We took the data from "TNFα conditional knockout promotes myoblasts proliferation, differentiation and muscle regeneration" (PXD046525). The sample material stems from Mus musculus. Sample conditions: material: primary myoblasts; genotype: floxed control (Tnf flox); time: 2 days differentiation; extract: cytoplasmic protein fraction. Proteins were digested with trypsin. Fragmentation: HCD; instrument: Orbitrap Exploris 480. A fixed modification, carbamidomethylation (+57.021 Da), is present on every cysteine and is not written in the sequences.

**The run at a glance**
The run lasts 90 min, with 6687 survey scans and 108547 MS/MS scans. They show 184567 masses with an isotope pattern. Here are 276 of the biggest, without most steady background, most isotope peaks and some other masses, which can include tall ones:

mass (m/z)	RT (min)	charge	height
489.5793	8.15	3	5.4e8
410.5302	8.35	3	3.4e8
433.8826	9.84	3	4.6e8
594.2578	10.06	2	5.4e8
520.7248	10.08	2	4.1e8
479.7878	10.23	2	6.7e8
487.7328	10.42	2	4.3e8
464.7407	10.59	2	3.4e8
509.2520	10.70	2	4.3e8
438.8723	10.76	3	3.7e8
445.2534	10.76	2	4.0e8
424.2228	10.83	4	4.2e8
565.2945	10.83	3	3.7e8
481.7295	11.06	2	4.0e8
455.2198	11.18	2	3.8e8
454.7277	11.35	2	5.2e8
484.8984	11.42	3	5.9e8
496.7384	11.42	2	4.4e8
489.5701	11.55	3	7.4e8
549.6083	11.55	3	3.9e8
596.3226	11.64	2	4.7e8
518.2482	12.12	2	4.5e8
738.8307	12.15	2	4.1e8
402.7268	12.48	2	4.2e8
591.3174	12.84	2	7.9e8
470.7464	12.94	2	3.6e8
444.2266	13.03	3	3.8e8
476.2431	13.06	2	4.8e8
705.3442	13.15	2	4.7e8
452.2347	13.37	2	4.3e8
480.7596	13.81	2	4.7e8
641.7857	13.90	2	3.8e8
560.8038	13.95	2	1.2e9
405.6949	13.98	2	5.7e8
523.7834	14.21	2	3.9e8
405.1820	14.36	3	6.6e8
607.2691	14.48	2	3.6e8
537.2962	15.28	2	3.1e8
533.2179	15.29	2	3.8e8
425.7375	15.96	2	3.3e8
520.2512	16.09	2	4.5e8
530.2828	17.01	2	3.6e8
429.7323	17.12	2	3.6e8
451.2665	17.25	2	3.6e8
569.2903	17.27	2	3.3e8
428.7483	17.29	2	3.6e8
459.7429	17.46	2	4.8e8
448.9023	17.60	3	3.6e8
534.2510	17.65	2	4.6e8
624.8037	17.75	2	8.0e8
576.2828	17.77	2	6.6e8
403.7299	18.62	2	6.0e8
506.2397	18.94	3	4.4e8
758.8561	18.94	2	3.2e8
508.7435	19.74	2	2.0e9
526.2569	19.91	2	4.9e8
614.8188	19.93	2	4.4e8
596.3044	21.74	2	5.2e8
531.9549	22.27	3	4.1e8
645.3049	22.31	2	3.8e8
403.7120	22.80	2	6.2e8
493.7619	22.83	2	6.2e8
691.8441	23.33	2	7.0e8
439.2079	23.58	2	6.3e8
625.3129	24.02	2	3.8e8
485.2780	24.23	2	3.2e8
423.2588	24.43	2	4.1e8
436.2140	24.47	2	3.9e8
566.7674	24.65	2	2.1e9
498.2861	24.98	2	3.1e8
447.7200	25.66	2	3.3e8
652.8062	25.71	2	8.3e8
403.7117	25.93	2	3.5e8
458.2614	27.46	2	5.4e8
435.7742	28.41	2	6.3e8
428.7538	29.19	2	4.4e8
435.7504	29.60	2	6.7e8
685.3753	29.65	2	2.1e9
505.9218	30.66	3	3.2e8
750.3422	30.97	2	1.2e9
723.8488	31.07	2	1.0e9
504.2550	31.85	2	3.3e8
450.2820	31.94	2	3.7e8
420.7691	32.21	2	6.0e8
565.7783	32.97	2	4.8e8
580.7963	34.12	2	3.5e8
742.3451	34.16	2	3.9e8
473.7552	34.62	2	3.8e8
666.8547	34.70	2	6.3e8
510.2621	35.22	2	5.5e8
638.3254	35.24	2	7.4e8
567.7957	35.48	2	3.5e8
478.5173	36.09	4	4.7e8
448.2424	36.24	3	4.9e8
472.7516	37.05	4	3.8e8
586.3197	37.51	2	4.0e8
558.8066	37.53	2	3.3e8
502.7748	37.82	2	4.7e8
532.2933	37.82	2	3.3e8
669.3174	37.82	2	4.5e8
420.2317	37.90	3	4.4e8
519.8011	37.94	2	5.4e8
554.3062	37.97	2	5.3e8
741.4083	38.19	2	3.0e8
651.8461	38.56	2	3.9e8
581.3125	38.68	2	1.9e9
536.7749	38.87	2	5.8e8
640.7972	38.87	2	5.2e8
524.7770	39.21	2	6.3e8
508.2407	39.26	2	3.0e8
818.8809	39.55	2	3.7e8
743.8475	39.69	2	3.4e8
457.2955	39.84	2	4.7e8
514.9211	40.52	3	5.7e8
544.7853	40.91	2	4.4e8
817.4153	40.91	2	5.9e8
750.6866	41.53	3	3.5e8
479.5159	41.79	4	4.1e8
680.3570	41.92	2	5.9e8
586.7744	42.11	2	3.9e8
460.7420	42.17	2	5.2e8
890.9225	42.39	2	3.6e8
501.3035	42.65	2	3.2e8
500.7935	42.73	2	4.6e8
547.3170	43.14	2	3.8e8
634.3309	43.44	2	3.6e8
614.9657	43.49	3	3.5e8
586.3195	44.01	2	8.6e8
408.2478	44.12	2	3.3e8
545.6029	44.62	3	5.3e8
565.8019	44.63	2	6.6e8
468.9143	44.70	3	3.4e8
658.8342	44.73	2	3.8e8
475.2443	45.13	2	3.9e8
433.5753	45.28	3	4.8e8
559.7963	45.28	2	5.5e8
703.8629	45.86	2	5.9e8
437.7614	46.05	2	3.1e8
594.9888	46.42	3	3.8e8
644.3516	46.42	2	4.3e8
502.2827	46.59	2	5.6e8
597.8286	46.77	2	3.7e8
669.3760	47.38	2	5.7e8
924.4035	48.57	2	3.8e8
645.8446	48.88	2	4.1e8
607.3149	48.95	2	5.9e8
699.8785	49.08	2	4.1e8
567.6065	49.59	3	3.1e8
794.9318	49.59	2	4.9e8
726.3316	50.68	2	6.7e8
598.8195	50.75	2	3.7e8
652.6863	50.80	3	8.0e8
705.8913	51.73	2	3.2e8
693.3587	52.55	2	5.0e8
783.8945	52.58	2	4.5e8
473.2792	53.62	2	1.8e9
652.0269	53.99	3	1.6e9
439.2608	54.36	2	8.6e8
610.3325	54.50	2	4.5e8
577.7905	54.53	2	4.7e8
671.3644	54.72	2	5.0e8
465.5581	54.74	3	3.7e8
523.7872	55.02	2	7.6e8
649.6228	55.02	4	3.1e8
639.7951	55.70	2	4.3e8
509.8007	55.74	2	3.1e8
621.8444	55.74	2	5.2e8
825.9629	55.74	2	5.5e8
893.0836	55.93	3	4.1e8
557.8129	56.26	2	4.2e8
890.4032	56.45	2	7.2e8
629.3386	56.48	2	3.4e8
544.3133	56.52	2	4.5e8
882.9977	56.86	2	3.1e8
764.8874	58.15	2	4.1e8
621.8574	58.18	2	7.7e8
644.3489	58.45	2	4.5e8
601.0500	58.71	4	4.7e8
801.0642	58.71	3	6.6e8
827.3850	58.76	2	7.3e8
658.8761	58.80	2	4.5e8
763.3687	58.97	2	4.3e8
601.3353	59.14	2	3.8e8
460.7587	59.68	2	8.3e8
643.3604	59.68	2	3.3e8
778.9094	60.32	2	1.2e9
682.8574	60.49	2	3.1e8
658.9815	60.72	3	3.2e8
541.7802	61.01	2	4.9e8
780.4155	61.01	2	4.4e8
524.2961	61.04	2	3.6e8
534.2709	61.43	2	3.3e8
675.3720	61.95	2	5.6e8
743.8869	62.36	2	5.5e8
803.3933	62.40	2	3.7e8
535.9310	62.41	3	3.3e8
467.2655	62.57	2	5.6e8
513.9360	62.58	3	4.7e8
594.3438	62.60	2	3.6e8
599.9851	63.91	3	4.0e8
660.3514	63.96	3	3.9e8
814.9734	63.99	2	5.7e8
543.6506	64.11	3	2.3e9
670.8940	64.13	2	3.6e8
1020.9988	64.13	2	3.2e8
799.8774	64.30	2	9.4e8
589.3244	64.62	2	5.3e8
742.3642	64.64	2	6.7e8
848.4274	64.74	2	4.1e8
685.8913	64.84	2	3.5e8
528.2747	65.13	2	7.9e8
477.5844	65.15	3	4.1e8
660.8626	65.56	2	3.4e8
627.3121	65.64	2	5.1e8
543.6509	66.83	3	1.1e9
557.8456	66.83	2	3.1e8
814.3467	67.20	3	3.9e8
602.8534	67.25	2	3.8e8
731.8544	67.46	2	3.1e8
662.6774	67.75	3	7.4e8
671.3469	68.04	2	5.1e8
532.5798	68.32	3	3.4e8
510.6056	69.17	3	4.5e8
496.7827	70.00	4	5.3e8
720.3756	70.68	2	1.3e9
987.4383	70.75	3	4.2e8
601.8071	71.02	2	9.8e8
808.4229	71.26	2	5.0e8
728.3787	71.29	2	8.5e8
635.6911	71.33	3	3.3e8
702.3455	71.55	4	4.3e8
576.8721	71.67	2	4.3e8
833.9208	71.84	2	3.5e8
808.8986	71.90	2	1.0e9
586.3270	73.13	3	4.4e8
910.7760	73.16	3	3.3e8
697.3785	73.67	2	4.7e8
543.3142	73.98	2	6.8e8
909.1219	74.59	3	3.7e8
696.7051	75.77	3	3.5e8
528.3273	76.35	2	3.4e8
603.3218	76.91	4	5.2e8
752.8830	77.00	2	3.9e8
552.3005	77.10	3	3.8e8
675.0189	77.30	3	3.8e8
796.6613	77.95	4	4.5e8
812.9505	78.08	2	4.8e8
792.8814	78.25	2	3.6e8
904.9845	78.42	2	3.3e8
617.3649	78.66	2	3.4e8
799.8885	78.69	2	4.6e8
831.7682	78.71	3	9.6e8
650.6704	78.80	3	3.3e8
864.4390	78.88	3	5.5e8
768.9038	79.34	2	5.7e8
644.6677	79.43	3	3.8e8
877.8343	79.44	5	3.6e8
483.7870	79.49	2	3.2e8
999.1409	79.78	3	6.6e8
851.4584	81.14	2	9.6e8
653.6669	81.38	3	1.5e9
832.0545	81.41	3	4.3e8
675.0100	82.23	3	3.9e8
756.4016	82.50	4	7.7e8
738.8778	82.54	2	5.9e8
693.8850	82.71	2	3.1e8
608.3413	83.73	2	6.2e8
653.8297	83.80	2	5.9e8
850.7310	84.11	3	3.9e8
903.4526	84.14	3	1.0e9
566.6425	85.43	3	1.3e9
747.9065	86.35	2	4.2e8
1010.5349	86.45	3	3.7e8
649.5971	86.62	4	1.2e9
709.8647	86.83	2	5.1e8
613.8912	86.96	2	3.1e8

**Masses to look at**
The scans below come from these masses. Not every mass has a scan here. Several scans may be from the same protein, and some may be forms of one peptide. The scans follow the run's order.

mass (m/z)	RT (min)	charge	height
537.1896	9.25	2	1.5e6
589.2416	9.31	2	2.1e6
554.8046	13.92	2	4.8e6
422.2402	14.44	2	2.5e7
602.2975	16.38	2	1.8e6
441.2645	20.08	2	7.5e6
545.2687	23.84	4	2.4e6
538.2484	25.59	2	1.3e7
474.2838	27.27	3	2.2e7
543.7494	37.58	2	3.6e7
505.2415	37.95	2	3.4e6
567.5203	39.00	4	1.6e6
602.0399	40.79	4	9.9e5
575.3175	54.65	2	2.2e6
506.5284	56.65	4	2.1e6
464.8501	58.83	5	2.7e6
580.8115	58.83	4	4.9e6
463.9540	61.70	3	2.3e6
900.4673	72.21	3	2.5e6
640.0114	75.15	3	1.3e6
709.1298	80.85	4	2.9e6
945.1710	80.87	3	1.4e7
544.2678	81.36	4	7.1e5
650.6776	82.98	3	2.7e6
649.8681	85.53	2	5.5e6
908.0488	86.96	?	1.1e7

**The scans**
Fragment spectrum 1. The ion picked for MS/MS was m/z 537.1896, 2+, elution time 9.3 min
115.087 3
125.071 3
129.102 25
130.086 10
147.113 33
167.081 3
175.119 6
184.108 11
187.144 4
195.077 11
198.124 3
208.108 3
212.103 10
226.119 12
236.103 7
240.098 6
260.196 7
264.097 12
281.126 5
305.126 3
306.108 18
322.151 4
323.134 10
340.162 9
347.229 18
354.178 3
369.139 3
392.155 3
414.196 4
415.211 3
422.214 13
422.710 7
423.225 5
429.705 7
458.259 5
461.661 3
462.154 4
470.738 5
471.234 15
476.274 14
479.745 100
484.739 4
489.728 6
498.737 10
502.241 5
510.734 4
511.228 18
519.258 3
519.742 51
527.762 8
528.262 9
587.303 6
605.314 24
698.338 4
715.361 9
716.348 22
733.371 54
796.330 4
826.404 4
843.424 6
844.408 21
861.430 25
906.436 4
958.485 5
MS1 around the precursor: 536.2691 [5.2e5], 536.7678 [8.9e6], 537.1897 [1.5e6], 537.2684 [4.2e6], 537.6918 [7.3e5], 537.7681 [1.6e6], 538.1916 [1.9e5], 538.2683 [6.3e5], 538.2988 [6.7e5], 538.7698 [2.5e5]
Matches: unidentified

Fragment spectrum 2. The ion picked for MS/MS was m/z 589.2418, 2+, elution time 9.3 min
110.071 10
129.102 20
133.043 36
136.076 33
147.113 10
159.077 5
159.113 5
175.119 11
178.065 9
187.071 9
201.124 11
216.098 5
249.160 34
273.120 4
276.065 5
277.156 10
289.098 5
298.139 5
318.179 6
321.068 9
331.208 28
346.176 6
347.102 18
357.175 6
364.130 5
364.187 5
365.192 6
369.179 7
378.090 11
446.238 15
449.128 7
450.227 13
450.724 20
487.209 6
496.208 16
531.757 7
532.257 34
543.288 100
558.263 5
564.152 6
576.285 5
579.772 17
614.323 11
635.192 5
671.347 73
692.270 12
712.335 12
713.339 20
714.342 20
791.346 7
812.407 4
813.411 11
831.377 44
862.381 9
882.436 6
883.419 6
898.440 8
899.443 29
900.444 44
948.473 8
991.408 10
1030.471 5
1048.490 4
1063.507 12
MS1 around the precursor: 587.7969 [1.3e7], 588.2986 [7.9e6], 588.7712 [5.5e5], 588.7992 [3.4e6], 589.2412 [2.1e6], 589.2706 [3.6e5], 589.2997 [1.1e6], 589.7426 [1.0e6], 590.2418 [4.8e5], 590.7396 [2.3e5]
Matches:
  ADCCGAPN[+0.9840]GVR (almost certain, 99%)
Source protein: Sphingosine-1-phosphate phosphatase 1 (Sgpp1, Q9JI99)
Interpreted peaks: 133.043 imm C(cam), 159.077 a2, 175.119 y1, 187.071 b2, 289.098 CGA internal, 331.208 y3, 347.102 b3, 369.179 PN[+0.9840]GV internal, 378.090 CCG internal, 446.238 y4, 449.128 CCGA internal, 496.208 y9++, 543.288 y5, 564.152 b5, 614.323 y6, 635.192 b6, 671.347 y7, 831.377 y8, 991.408 y9

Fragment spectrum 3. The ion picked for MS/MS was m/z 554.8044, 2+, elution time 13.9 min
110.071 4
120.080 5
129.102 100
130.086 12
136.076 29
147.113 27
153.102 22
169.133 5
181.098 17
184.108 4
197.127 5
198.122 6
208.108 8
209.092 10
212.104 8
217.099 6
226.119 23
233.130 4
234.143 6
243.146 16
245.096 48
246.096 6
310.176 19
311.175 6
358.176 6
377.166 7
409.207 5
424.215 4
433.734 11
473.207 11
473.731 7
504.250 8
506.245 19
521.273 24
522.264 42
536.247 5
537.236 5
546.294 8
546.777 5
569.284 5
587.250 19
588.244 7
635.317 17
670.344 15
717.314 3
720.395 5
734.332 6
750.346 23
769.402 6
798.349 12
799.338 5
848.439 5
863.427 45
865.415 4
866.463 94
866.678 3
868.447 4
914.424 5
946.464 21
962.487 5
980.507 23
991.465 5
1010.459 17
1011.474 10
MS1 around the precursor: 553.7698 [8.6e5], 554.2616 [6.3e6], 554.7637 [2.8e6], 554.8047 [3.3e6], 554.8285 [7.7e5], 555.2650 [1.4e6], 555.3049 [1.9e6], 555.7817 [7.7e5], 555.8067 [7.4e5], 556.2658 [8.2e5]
Matches:
  KNPVTSTFSK (almost certain, 99%)
Source protein: 5'-AMP-activated protein kinase catalytic subunit alpha-1 (Prkaa1, Q5EG47)
Interpreted peaks: 120.080 imm F, 129.102 y1-H2O, 130.086 y1-NH3, 147.113 y1, 226.119 b2-NH3, 234.143 y2, 243.146 b2, 433.734 y8++, 546.294 prec-NH3++, 569.284 y5, 670.344 y6, 769.402 y7, 848.439 y8-H2O, 866.463 y8, 962.487 b9, 980.507 y9

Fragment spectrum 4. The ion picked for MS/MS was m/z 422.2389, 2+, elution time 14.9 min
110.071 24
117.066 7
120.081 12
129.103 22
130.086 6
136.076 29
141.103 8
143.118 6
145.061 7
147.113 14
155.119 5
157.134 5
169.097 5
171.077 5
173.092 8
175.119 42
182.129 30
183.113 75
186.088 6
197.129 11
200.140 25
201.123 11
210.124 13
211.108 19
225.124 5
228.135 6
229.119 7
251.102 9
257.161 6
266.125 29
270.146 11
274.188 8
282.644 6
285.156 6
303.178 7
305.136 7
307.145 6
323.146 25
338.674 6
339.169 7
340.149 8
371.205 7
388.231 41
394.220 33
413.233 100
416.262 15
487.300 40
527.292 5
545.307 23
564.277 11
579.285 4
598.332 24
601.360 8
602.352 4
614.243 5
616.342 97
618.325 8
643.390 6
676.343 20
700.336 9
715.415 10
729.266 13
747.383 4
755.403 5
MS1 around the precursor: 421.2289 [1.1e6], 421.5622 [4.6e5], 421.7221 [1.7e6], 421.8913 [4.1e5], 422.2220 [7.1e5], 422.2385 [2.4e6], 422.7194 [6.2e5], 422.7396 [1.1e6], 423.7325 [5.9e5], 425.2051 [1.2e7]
Matches:
  QVEVNVR (highly likely, 95%)
Source protein: Hepatocyte growth factor-regulated tyrosine kinase substrate (Hgs, Q99LI8)
Interpreted peaks: 175.119 y1, 200.140 a2, 201.123 VE-CO internal, 210.124 b2-H2O, 211.108 b2-NH3, 228.135 b2, 229.119 VE internal, 257.161 y2-NH3, 274.188 y2, 339.169 b3-H2O, 340.149 b3-NH3, 371.205 y3-NH3, 388.231 y3, 413.233 prec-H2O++, 487.300 y4, 598.332 y5-H2O, 616.342 y5, 715.415 y6

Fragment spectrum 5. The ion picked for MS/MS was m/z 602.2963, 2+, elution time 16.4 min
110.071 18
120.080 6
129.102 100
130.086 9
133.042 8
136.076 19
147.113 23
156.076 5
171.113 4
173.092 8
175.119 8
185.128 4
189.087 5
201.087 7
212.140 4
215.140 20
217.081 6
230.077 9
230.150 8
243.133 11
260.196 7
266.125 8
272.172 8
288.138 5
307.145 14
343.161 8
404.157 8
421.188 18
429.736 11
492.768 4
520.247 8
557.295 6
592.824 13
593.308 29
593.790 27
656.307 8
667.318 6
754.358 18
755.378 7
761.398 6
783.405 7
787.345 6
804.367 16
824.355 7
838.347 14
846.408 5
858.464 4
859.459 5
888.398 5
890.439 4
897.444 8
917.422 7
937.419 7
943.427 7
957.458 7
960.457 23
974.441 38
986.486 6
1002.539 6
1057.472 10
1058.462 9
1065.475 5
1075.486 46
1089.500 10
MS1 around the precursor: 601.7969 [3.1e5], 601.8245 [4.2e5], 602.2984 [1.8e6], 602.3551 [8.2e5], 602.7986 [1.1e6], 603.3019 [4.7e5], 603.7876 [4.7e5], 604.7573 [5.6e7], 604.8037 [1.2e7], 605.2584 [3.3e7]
Matches:
  KTGYSFVNCK (almost certain, 99%)
Source protein: Elongation factor Ts, mitochondrial (Tsfm, Q9CZR8)
Interpreted peaks: 120.080 imm F, 129.102 y1-H2O, 130.086 y1-NH3, 133.042 imm C(cam), 136.076 imm Y, 147.113 y1, 212.140 b2-H2O, 230.150 b2, 307.145 y2, 404.157 y3-NH3, 421.188 y3, 520.247 y4, 593.790 prec-NH3++, 667.318 y5, 754.358 y6, 783.405 b7, 897.444 b8, 917.422 y7, 974.441 y8, 1057.472 b9, 1058.462 y9-NH3, 1075.486 y9

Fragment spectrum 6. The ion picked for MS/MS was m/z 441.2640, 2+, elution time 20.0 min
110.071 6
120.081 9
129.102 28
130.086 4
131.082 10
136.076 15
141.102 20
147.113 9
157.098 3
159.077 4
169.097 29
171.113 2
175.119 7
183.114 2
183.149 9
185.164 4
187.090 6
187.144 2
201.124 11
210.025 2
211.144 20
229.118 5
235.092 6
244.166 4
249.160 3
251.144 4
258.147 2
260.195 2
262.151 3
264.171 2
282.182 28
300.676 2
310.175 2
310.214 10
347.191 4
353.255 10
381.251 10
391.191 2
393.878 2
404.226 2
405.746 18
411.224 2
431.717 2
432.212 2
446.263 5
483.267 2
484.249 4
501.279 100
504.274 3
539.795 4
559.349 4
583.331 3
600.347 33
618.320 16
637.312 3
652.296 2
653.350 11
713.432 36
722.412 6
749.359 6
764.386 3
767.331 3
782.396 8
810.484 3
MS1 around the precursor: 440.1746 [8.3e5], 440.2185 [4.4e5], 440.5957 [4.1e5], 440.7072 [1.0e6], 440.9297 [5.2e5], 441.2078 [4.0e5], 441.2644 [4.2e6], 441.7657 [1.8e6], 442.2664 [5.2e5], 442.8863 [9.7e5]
Matches:
  APLVPTQR (almost certain, 99%)
Source protein: Podoplanin (Pdpn, Q62011)
Interpreted peaks: 141.102 a2, 169.097 b2, 175.119 y1, 183.149 PL-CO internal, 211.144 PL internal, 251.144 y4++, 264.171 b3-H2O, 282.182 b3, 300.676 y5++, 310.214 PLV internal, 353.255 a4, 381.251 b4, 404.226 y3, 405.746 y7++, 483.267 y4-H2O, 484.249 y4-NH3, 501.279 y4, 600.347 y5, 713.432 y6, 810.484 y7

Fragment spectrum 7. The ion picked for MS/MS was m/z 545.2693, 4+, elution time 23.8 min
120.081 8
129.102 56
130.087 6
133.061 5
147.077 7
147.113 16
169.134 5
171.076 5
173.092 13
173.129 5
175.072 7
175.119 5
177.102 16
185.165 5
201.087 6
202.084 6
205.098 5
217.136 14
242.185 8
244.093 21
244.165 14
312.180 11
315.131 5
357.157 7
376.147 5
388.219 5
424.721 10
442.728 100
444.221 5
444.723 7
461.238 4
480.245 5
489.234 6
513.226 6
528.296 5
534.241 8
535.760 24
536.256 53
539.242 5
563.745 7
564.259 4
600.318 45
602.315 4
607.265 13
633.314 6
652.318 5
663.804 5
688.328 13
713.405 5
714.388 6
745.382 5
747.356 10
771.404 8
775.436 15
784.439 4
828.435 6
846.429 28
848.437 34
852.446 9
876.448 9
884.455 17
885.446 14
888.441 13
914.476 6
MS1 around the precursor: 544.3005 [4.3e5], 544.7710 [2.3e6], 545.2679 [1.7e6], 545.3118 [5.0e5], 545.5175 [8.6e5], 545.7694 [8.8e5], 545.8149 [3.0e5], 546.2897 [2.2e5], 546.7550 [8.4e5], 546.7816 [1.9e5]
Matches:
  GTKPPLEELSTSATSDHDHR (highly likely, 90%)
Source protein: Podoplanin (Pdpn, Q62011)
Interpreted peaks: 175.119 y1, 205.098 y3-H2O++, 312.180 y2, 513.226 y9++, 563.745 y10++, 564.259 y4, 607.265 y11++, 663.804 y12++, 852.446 b8

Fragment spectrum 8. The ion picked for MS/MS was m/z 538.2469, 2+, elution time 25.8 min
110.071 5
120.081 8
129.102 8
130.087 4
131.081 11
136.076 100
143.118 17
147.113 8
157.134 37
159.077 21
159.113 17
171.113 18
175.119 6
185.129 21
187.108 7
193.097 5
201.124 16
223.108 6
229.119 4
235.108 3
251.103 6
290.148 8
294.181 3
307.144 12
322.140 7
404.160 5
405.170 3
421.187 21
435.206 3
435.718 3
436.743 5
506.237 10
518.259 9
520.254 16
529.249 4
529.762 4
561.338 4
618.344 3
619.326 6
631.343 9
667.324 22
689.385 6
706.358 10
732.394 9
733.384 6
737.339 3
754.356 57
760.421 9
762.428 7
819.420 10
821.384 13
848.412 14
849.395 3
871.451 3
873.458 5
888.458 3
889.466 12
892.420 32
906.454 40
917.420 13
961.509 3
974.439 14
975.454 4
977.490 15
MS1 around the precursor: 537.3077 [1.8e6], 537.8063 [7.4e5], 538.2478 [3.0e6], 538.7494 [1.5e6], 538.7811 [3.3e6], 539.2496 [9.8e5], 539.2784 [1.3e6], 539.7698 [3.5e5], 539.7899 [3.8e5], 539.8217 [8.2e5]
Against scan 5, the neutral mass is about 128.10 Da lighter. Recurring here: that scan's y1, y2, y3, y4, y5, y6, y7 and y8.
Matches:
  TGYSFVNCK (almost certain, 99%)
Source protein: Elongation factor Ts, mitochondrial (Tsfm, Q9CZR8)
Interpreted peaks: 120.081 imm F, 129.102 y1-H2O, 130.087 y1-NH3, 131.081 a2, 136.076 imm Y, 147.113 y1, 159.077 b2, 223.108 YS-CO internal, 235.108 SF internal, 251.103 YS internal, 307.144 y2, 322.140 b3, 404.160 y3-NH3, 421.187 y3, 520.254 y4, 529.249 prec-H2O++, 667.324 y5, 754.356 y6, 917.420 y7, 974.439 y8
Probable co-eluting peptide: VASSTLLDDR, 2+, precursor 538.78. Ions: 171.113 b2, 175.119 y1, 290.148 y2, 405.170 y3, 518.259 y4, 631.343 y5, 732.394 y6, 819.420 y7, 906.454 y8, 977.490 y9

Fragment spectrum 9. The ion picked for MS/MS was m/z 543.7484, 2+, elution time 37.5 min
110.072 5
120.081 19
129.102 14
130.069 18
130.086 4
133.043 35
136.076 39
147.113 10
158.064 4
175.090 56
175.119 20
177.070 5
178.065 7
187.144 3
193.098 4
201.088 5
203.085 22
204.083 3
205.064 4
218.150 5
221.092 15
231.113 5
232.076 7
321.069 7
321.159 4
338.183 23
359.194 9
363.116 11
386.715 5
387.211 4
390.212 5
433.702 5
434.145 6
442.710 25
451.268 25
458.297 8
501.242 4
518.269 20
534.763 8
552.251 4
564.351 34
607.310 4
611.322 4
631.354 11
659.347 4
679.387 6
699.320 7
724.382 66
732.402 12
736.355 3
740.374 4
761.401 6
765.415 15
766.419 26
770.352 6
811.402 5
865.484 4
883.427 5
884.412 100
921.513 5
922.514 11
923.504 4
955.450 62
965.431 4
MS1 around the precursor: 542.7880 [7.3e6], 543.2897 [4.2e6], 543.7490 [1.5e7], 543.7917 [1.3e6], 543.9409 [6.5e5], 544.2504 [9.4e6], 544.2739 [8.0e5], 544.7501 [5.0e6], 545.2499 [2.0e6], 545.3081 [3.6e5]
Matches: unassigned
Some peaks fit a peptide that may have been co-isolated: KYEMFAQTLQQSR, 3+, precursor 543.94. Ions: 175.119 y1, 390.212 y3, 518.269 y4, 552.251 b4, 631.354 y5, 699.320 b5, 732.402 y6, 770.352 b6

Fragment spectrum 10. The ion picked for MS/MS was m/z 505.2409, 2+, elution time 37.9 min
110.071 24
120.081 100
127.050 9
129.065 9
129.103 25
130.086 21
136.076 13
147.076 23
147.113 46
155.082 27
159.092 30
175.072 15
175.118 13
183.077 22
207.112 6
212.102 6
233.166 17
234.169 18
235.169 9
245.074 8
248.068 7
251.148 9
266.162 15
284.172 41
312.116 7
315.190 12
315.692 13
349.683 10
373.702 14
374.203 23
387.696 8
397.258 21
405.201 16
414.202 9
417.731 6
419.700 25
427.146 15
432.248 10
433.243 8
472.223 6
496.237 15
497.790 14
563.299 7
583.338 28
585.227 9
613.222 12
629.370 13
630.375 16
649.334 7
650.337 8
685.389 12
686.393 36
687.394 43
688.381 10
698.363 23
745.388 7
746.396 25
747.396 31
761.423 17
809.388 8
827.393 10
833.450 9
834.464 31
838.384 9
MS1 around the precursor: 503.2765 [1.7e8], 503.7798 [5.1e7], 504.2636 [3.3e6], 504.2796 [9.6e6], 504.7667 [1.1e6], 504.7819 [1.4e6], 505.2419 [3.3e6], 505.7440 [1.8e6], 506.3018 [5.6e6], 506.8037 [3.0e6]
Matches:
  [-17.0265]-QAEDWLHK (almost certain, 99%)
Source protein: Elongation factor Ts, mitochondrial (Tsfm, Q9CZR8)
Interpreted peaks: 110.071 imm H, 129.103 y1-H2O, 130.086 y1-NH3, 147.113 y1, 155.082 a2, 159.092 imm W, 183.077 b2, 266.162 y2-H2O, 284.172 y2, 312.116 b3, 349.683 y5++, 397.258 y3, 405.201 y6-H2O++, 414.202 y6++, 427.146 b4, 496.237 prec-H2O++, 583.338 y4, 585.227 a5, 613.222 b5, 698.363 y5, 809.388 y6-H2O, 827.393 y6

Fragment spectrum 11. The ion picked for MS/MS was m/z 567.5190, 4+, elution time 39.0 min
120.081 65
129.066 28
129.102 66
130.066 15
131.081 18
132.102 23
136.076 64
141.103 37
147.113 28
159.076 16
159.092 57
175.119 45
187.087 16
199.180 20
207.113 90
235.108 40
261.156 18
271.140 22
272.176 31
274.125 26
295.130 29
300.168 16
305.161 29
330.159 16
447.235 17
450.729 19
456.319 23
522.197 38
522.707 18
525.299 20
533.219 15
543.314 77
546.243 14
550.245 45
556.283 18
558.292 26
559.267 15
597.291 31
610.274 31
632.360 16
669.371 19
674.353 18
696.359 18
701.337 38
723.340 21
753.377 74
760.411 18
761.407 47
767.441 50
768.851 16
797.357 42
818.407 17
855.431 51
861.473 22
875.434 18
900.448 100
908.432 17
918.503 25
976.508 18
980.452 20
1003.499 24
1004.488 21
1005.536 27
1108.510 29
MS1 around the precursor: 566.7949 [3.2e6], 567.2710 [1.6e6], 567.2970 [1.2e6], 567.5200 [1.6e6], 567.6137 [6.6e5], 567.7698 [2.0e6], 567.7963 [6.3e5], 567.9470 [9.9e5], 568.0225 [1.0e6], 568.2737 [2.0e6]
Matches:
  KLTEAMGGGWQQEQFEHYK (highly likely, 90%)
Source protein: Switch-associated protein 70 (Swap70, Q6A028)
Interpreted peaks: 120.081 imm F, 129.102 y1-H2O, 136.076 imm Y, 147.113 y1, 159.092 imm W, 447.235 y3, 525.299 b5-H2O, 543.314 b5, 546.243 y8-NH3++, 610.274 y9-NH3++, 674.353 b6, 723.340 y5, 768.851 y12++, 797.357 y13++, 980.452 y7, 1108.510 y8

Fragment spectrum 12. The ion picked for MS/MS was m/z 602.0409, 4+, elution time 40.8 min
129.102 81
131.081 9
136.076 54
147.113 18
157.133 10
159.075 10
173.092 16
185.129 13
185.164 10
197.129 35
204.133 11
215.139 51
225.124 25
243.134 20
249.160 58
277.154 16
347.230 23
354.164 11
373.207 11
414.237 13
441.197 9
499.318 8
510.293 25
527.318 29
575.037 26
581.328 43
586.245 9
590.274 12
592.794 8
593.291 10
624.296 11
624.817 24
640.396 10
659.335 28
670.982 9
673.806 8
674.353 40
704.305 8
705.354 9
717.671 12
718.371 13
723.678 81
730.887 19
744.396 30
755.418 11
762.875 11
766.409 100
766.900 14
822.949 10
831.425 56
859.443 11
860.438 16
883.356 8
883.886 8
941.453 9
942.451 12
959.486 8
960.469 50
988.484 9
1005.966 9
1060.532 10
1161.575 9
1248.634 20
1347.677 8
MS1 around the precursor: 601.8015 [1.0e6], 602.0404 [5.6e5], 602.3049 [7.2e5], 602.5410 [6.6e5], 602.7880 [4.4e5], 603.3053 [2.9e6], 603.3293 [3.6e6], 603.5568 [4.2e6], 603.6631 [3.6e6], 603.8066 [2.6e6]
Matches:
  KGDILLDENCCVESLPDKDGK (highly likely, 90%)
Source protein: Switch-associated protein 70 (Swap70, Q6A028)
Interpreted peaks: 129.102 y1-H2O, 147.113 y1, 204.133 y2, 414.237 b4, 499.318 a5, 510.293 b5-NH3, 527.318 b5, 624.296 y11++, 640.396 b6, 659.335 y6, 704.305 y12++, 755.418 b7, 859.443 y8, 883.356 y15++, 988.484 y9

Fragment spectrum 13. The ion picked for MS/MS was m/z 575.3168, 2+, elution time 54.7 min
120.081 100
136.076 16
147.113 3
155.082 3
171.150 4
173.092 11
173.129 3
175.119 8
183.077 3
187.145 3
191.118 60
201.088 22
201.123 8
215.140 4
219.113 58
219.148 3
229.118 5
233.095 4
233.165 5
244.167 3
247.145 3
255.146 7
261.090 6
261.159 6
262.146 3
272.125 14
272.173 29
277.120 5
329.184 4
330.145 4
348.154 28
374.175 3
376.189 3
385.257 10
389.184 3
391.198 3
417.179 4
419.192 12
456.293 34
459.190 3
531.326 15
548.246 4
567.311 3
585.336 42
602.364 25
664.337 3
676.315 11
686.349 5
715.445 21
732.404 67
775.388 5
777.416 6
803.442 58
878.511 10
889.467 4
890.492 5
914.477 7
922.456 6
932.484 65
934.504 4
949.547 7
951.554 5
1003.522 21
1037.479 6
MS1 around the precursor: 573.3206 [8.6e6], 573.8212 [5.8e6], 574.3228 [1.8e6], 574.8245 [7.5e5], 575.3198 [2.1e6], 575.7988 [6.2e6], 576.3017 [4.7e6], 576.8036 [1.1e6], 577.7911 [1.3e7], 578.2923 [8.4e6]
Matches:
  EAAYLAGLVSR (almost certain, 99%)
Source protein: Heat shock 70 kDa protein 12B (Hspa12b, Q9CZJ2)
Interpreted peaks: 136.076 imm Y, 173.092 a2, 175.119 y1, 183.077 b2-H2O, 201.088 b2, 272.125 b3, 417.179 b4-H2O, 456.293 y4-H2O, 531.326 y5, 585.336 y6-NH3, 602.364 y6, 715.445 y7, 878.511 y8, 949.547 y9

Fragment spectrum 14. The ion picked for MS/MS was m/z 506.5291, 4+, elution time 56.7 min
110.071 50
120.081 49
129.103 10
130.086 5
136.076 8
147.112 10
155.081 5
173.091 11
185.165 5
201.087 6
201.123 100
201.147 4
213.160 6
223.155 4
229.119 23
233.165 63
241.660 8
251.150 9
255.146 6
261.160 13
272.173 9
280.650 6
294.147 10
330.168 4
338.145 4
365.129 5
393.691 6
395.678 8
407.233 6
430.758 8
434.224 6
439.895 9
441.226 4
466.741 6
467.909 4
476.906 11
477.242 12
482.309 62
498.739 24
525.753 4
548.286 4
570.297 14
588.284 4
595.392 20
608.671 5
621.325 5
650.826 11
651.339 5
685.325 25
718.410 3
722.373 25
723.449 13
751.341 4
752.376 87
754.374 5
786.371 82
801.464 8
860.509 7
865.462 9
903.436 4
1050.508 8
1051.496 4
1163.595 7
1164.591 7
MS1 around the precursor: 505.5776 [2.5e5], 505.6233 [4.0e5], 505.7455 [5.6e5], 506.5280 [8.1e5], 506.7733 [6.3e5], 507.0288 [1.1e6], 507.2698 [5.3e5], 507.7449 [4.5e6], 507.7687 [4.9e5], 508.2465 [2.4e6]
Matches:
  AEHLHSDIFIHQLPLPR (almost certain, 99%)
Source protein: Ankyrin repeat and SOCS box protein 3 (Asb3, Q9WV72)
Interpreted peaks: 110.071 imm H, 120.081 imm F, 173.091 a2, 201.087 b2, 241.660 y4++, 255.146 y2-NH3, 272.173 y2, 338.145 b3, 395.678 b7++, 430.758 y7++, 434.224 b11+++, 476.906 b12+++, 477.242 b12+++ M+1, 482.309 y4, 525.753 b9++, 588.284 b5, 595.392 y5, 650.826 b11++, 718.410 y12++, 723.449 y6, 860.509 y7, 903.436 b8, 1050.508 b9, 1163.595 b10, 1164.591 b10 M+1

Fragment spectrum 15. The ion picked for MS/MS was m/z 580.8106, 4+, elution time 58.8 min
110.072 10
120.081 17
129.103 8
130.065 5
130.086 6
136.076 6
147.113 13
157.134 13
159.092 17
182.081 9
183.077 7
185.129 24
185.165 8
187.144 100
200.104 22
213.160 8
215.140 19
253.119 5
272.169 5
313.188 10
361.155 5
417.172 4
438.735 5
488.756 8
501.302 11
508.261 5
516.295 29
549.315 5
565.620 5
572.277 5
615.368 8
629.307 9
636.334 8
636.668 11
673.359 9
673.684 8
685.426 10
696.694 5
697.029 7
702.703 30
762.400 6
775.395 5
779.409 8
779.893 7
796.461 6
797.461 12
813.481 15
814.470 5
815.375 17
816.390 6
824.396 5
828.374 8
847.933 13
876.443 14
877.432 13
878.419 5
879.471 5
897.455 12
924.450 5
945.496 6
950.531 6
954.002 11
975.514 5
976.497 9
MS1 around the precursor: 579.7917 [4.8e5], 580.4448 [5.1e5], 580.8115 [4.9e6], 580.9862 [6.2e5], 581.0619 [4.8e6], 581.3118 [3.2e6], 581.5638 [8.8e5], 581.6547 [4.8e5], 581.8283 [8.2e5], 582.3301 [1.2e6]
Matches:
  TIAQLVHAFHTTEAQHQFLK (highly likely, 90%)
Source protein: Ribosomal RNA processing protein 1 homolog A (Rrp1, P56183)
Interpreted peaks: 110.072 imm H, 120.081 imm F, 129.103 y1-H2O, 130.086 y1-NH3, 147.113 y1, 187.144 a2, 215.140 b2, 313.188 IAQ internal, 565.620 y14+++, 636.334 y16+++, 636.668 y16+++ M+1, 702.703 y18+++, 779.409 y13++, 847.933 y14++, 897.455 y15++, 945.496 y16-NH3++, 954.002 y16++

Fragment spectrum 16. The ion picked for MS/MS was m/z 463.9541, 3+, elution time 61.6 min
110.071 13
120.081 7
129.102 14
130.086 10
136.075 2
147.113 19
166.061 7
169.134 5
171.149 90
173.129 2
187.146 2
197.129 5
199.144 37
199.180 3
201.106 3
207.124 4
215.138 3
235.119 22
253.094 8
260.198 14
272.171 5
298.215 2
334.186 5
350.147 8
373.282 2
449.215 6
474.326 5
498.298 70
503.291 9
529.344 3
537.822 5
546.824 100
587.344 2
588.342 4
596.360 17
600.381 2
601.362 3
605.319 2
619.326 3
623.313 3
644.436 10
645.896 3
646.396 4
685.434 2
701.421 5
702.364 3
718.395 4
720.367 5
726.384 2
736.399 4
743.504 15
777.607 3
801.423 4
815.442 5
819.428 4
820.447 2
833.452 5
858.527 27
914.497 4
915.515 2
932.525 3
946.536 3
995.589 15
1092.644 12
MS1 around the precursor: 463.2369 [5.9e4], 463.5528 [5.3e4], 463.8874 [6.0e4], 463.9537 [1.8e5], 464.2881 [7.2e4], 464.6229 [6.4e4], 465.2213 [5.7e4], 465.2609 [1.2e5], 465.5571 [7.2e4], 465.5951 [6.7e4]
Matches:
  VVVPHDVGLTILK (almost certain, 99%)
Source protein: Heat shock 70 kDa protein 12B (Hspa12b, Q9CZJ2)
Interpreted peaks: 110.071 imm H, 129.102 y1-H2O, 130.086 y1-NH3, 147.113 y1, 169.134 VP-CO internal, 171.149 a2, 187.146 y3++, 197.129 VP internal, 199.144 b2, 207.124 PH-CO internal, 215.138 LT internal, 235.119 PH internal, 253.094 HD internal, 260.198 y2, 298.215 b3, 334.186 VPH internal, 350.147 PHD internal, 373.282 y3, 449.215 VPHD internal, 474.326 y4, 498.298 y9++, 537.822 y10-H2O++, 546.824 y10++, 596.360 y11++, 644.436 y6, 645.896 y12++, 646.396 y12++ M+1, 743.504 y7, 858.527 y8, 995.589 y9, 1092.644 y10

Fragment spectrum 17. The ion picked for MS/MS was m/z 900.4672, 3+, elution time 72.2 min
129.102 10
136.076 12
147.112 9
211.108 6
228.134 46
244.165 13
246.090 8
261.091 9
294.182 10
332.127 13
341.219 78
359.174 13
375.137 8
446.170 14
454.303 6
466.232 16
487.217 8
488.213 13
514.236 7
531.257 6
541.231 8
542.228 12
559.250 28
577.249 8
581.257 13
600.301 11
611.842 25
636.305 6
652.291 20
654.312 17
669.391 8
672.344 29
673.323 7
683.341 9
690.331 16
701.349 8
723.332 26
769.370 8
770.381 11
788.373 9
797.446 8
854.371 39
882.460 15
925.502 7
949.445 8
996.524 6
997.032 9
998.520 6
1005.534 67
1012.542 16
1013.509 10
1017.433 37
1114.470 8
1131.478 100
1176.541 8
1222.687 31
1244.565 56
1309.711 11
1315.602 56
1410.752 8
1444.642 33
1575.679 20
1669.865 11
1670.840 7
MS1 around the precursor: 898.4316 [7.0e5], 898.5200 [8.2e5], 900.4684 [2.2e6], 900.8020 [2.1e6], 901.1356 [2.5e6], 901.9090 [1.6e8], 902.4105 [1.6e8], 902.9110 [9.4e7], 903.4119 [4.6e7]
Matches:
  ASSTTELPPEYLTSPLSQQSQLPPK (almost certain, 99%)
Source protein: Hepatocyte growth factor-regulated tyrosine kinase substrate (Hgs, Q99LI8)
Interpreted peaks: 129.102 y1-H2O, 136.076 imm Y, 147.112 y1, 244.165 y2, 341.219 y3, 454.303 y4, 487.217 PPEY internal, 577.249 b6, 600.301 PPEYL internal, 611.842 y11++, 669.391 y6, 690.331 b7, 701.349 PPEYLT internal, 769.370 b8-H2O, 797.446 y7, 925.502 y8, 996.524 y18-H2O++, 997.032 y18-H2O++ M+1, 1005.534 y18++, 1012.542 y9, 1176.541 b11, 1222.687 y11, 1309.711 y12, 1410.752 y13

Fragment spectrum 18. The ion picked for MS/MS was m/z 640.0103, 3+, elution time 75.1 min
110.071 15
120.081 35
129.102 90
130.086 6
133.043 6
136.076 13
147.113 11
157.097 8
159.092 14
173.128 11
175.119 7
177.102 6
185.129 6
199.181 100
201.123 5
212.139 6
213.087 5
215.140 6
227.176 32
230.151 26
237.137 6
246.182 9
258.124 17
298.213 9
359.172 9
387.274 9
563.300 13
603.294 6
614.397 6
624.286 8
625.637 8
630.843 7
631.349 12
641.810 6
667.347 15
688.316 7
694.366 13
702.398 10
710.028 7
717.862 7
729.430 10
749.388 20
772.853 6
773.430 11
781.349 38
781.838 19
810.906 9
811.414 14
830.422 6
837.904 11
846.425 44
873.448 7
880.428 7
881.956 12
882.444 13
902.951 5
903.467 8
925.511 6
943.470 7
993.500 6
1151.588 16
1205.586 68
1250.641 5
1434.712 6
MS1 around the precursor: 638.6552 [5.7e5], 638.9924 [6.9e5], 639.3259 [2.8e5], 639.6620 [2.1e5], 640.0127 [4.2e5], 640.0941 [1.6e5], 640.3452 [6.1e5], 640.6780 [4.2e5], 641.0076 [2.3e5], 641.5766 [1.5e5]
Matches:
  LIAWTKPDIMWSTEVK (almost certain, 99%)
Source protein: R86 (Serpinb9b, Q9DAV6)
Interpreted peaks: 129.102 y1-H2O, 130.086 y1-NH3, 147.113 y1, 159.092 imm W, 185.129 IA internal, 199.181 a2, 212.139 TK-H2O internal, 213.087 PD internal, 227.176 b2, 230.151 TK internal, 246.182 y2, 258.124 AW internal, 298.213 b3, 359.172 AWT internal, 563.300 y5, 603.294 y10++, 667.347 y11++, 717.862 y12++, 749.388 y6, 810.906 y13++, 811.414 y13++ M+1, 837.904 y14-NH3++, 846.425 y14++, 880.428 y7, 902.951 y15++, 925.511 b8, 993.500 y8, 1205.586 y10, 1434.712 y12

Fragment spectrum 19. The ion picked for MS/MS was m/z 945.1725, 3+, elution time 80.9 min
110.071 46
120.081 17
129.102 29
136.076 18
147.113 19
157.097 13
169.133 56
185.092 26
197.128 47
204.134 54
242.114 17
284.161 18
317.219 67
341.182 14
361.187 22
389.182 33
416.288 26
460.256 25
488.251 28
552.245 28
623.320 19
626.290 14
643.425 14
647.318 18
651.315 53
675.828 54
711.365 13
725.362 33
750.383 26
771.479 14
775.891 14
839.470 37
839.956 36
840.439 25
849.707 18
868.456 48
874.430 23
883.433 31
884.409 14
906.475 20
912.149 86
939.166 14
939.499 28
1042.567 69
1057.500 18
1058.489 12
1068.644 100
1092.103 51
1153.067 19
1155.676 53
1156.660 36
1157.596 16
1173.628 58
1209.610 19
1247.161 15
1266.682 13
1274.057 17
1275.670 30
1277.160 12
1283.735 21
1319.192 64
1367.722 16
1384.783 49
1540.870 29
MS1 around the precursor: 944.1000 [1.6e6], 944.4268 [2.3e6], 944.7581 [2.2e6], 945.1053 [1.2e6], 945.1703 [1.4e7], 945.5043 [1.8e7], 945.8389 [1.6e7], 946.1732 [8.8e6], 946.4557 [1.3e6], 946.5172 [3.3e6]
Matches:
  VPSGFYVGSYVHGVTQSPSLQNLVLGK (almost certain, 99%)
Source protein: Elongation factor Ts, mitochondrial (Tsfm, Q9CZR8)
Interpreted peaks: 110.071 imm H, 120.081 imm F, 129.102 y1-H2O, 136.076 imm Y, 147.113 y1, 157.097 VG internal, 169.133 a2, 185.092 PS internal, 197.128 b2, 204.134 y2, 242.114 PSG internal, 284.161 b3, 317.219 y3, 341.182 b4, 389.182 PSGF internal, 416.288 y4, 460.256 a5, 488.251 b5, 552.245 PSGFY internal, 623.320 a6, 647.318 b12++, 651.315 b6, 675.828 b13++, 725.362 b14++, 750.383 b7, 771.479 y7, 775.891 b15++, 839.470 y16++, 874.430 b17-H2O++, 883.433 b17++, 912.149 y26+++, 939.166 prec-H2O+++, 939.499 prec-NH3+++, 1042.567 y20++, 1057.500 b10, 1068.644 y10, 1092.103 y21++, 1153.067 b22++, 1155.676 y11, 1173.628 y22++, 1209.610 b23++, 1247.161 y23++, 1275.670 y24++, 1283.735 y12, 1319.192 y25++, 1367.722 y26++, 1384.783 y13, 1540.870 y15

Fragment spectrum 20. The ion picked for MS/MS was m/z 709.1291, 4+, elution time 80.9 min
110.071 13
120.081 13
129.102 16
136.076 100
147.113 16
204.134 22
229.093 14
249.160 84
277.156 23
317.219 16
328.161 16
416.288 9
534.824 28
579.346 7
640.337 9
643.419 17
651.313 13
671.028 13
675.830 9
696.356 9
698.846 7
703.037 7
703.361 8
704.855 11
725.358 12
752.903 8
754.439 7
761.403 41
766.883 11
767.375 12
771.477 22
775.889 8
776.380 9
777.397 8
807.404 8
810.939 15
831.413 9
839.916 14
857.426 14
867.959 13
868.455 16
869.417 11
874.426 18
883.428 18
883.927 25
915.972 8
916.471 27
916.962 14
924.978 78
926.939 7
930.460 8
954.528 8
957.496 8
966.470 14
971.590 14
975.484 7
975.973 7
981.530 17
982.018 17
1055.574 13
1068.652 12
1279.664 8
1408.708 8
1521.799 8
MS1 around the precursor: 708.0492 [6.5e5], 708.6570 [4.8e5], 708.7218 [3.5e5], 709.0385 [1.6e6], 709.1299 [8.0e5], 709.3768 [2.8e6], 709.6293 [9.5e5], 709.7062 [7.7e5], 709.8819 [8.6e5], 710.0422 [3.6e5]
The same neutral mass as scan 19, at another charge and at about the same time. The peaks in common include scan 19's b15++, b17++, y1, y2, y3, y4, y7 and y10.
Matches:
  VPSGFYVGSYVHGVTQSPSLQNLVLGK (almost certain, 99%)
Source protein: Elongation factor Ts, mitochondrial (Tsfm, Q9CZR8)
Interpreted peaks: 110.071 imm H, 120.081 imm F, 129.102 y1-H2O, 136.076 imm Y, 147.113 y1, 204.134 y2, 317.219 y3, 416.288 y4, 534.824 y10++, 643.419 y6, 651.313 b6, 675.830 b13++, 725.358 b14++, 754.439 y7-NH3, 766.883 b15-H2O++, 771.477 y7, 775.889 b15++, 807.404 b8, 831.413 b16-NH3++, 839.916 b16++, 874.426 b17-H2O++, 883.428 b17++, 883.927 b17++ M+1, 966.470 b19-H2O++, 971.590 y9, 975.484 b19++, 1068.652 y10
Probable co-eluting peptide: YLNNVIESHTDFIFATIK, 3+, precursor 709.04. Ions: 277.156 b2, 954.528 y8, 1055.574 y9, 1279.664 y11, 1408.708 y12, 1521.799 y13

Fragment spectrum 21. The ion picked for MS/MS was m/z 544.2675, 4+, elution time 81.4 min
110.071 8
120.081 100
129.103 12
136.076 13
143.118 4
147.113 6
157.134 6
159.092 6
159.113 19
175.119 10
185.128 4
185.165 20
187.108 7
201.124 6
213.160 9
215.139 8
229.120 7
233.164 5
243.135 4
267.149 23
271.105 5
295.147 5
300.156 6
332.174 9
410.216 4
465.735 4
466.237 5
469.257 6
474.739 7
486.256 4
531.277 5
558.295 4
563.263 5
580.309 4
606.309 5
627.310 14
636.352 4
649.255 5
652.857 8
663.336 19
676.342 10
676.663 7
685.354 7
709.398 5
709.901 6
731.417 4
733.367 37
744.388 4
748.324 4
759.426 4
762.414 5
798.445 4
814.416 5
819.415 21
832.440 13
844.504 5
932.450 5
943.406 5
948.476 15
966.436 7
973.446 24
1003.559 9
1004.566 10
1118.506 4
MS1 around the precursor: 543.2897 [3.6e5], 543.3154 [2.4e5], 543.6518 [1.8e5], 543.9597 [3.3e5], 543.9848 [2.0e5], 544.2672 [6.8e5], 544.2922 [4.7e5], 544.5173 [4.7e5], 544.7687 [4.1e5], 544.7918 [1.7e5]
Matches:
  FFFDRDDVALEGVGHFFR (almost certain, 99%)
Source protein: Ferritin light chain 1 (Ftl1, P29391)
Interpreted peaks: 110.071 imm H, 120.081 imm F, 157.134 AL-CO internal, 175.119 y1, 185.128 AL internal, 215.139 LE-CO internal, 243.135 LE internal, 267.149 a2, 295.147 b2, 300.156 LEG internal, 332.174 y5++, 410.216 y7++, 465.735 y8-H2O++, 469.257 y3, 474.739 y8++, 531.277 y9++, 558.295 y10-NH3++, 606.309 y4, 627.310 y16+++, 663.336 y5, 676.342 y17+++, 762.414 y6, 819.415 y7, 943.406 b7, 948.476 y8

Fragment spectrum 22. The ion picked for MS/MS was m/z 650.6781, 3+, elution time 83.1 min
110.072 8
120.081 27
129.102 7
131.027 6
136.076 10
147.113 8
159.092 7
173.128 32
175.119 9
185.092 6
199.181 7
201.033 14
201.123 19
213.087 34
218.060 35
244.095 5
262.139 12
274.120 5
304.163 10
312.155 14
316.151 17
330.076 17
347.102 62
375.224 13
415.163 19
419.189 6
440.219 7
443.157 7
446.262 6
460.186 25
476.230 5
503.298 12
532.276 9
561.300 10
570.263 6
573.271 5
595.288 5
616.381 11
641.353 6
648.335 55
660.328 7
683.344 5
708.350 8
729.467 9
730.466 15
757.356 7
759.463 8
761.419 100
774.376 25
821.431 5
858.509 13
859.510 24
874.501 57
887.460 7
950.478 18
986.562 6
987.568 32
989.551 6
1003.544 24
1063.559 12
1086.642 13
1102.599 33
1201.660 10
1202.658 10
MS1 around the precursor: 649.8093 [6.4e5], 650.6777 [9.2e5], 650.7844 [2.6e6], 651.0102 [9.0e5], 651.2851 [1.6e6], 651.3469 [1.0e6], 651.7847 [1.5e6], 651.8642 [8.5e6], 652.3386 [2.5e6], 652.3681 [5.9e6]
Matches:
  TMHPQLLELLNQLDER (highly likely, 90%)
Source protein: Hepatocyte growth factor-regulated tyrosine kinase substrate (Hgs, Q99LI8)
Interpreted peaks: 110.072 imm H, 175.119 y1, 304.163 y2, 419.189 y3, 532.276 y4, 660.328 y5, 708.350 b6, 757.356 y6-NH3, 774.376 y6, 821.431 b7, 887.460 y7, 950.478 b8, 1063.559 b9

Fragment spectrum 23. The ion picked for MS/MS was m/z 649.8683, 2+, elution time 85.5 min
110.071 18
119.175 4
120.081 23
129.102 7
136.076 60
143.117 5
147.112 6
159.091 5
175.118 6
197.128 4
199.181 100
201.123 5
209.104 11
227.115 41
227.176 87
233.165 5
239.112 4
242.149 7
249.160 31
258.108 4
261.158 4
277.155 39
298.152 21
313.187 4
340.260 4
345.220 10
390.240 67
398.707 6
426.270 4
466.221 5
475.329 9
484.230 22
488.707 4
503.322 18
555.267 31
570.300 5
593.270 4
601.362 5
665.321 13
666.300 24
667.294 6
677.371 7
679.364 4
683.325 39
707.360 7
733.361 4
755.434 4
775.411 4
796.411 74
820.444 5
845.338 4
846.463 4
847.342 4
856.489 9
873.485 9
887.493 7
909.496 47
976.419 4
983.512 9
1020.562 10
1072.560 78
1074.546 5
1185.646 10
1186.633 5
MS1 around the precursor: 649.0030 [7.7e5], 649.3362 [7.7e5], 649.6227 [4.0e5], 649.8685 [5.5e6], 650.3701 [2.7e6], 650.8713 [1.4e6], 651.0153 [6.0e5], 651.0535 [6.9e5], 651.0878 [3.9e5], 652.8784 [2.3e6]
Matches:
  ILYLIQAWAHA (almost certain, 99%)
Source protein: Hepatocyte growth factor-regulated tyrosine kinase substrate (Hgs, Q99LI8)
Interpreted peaks: 110.071 imm H, 136.076 imm Y, 159.091 imm W, 199.181 a2, 209.104 y2-H2O, 227.115 y2, 227.176 b2, 242.149 IQ internal, 249.160 LY-CO internal, 277.155 LY internal, 298.152 y3, 313.187 IQA internal, 390.240 b3, 398.707 y7++, 426.270 LIQA internal, 466.221 y4-H2O, 475.329 a4, 484.230 y4, 503.322 b4, 555.267 y5, 666.300 y6-NH3, 683.325 y6, 796.411 y7, 909.496 y8, 1072.560 y9, 1185.646 y10

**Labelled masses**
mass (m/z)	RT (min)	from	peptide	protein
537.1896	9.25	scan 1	unlabelled	-
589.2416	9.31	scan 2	ADCCGAPN[+0.9840]GVR	Sgpp1
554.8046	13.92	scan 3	KNPVTSTFSK	Prkaa1
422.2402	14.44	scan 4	QVEVNVR	Hgs
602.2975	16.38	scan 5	KTGYSFVNCK	Tsfm
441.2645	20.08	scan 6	APLVPTQR	Pdpn
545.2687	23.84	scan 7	GTKPPLEELSTSATSDHDHR	Pdpn
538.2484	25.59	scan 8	TGYSFVNCK	Tsfm
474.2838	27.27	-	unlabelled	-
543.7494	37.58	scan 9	unlabelled	-
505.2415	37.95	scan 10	[-17.0265]-QAEDWLHK	Tsfm
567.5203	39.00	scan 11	KLTEAMGGGWQQEQFEHYK	Swap70
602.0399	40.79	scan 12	KGDILLDENCCVESLPDKDGK	Swap70
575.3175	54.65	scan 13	EAAYLAGLVSR	Hspa12b
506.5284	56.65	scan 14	AEHLHSDIFIHQLPLPR	Asb3
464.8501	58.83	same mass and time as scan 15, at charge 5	TIAQLVHAFHTTEAQHQFLK	Rrp1
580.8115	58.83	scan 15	TIAQLVHAFHTTEAQHQFLK	Rrp1
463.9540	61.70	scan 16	VVVPHDVGLTILK	Hspa12b
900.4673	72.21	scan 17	ASSTTELPPEYLTSPLSQQSQLPPK	Hgs
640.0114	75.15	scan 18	LIAWTKPDIMWSTEVK	Serpinb9b
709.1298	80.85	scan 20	VPSGFYVGSYVHGVTQSPSLQNLVLGK	Tsfm
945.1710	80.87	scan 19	VPSGFYVGSYVHGVTQSPSLQNLVLGK	Tsfm
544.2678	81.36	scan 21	FFFDRDDVALEGVGHFFR	Ftl1
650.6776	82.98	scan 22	TMHPQLLELLNQLDER	Hgs
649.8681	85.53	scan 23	ILYLIQAWAHA	Hgs
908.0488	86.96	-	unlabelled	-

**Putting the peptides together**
- Scans 4, 17, 22 and 23: 4 peptides of Hepatocyte growth factor-regulated tyrosine kinase substrate (Hgs, Q99LI8). These scans cover residues 99-105, 108-118, 227-251 and 446-461 of its 775 residues.
- Scans 5, 8, 10, 19 and 20: 4 peptides of Elongation factor Ts, mitochondrial (Tsfm, Q9CZR8). These scans cover residues 55-64, 76-83 and 206-232 of its 324 residues.
- Scans 6 and 7: 2 peptides of Podoplanin (Pdpn, Q62011). These scans cover residues 66-73 and 76-95 of its 172 residues.
- Scans 11 and 12: 2 peptides of Switch-associated protein 70 (Swap70, Q6A028). These scans cover residues 145-163 and 251-271 of its 585 residues.
- Scans 13 and 16: 2 peptides of Heat shock 70 kDa protein 12B (Hspa12b, Q9CZJ2). These scans cover residues 221-231 and 510-522 of its 685 residues.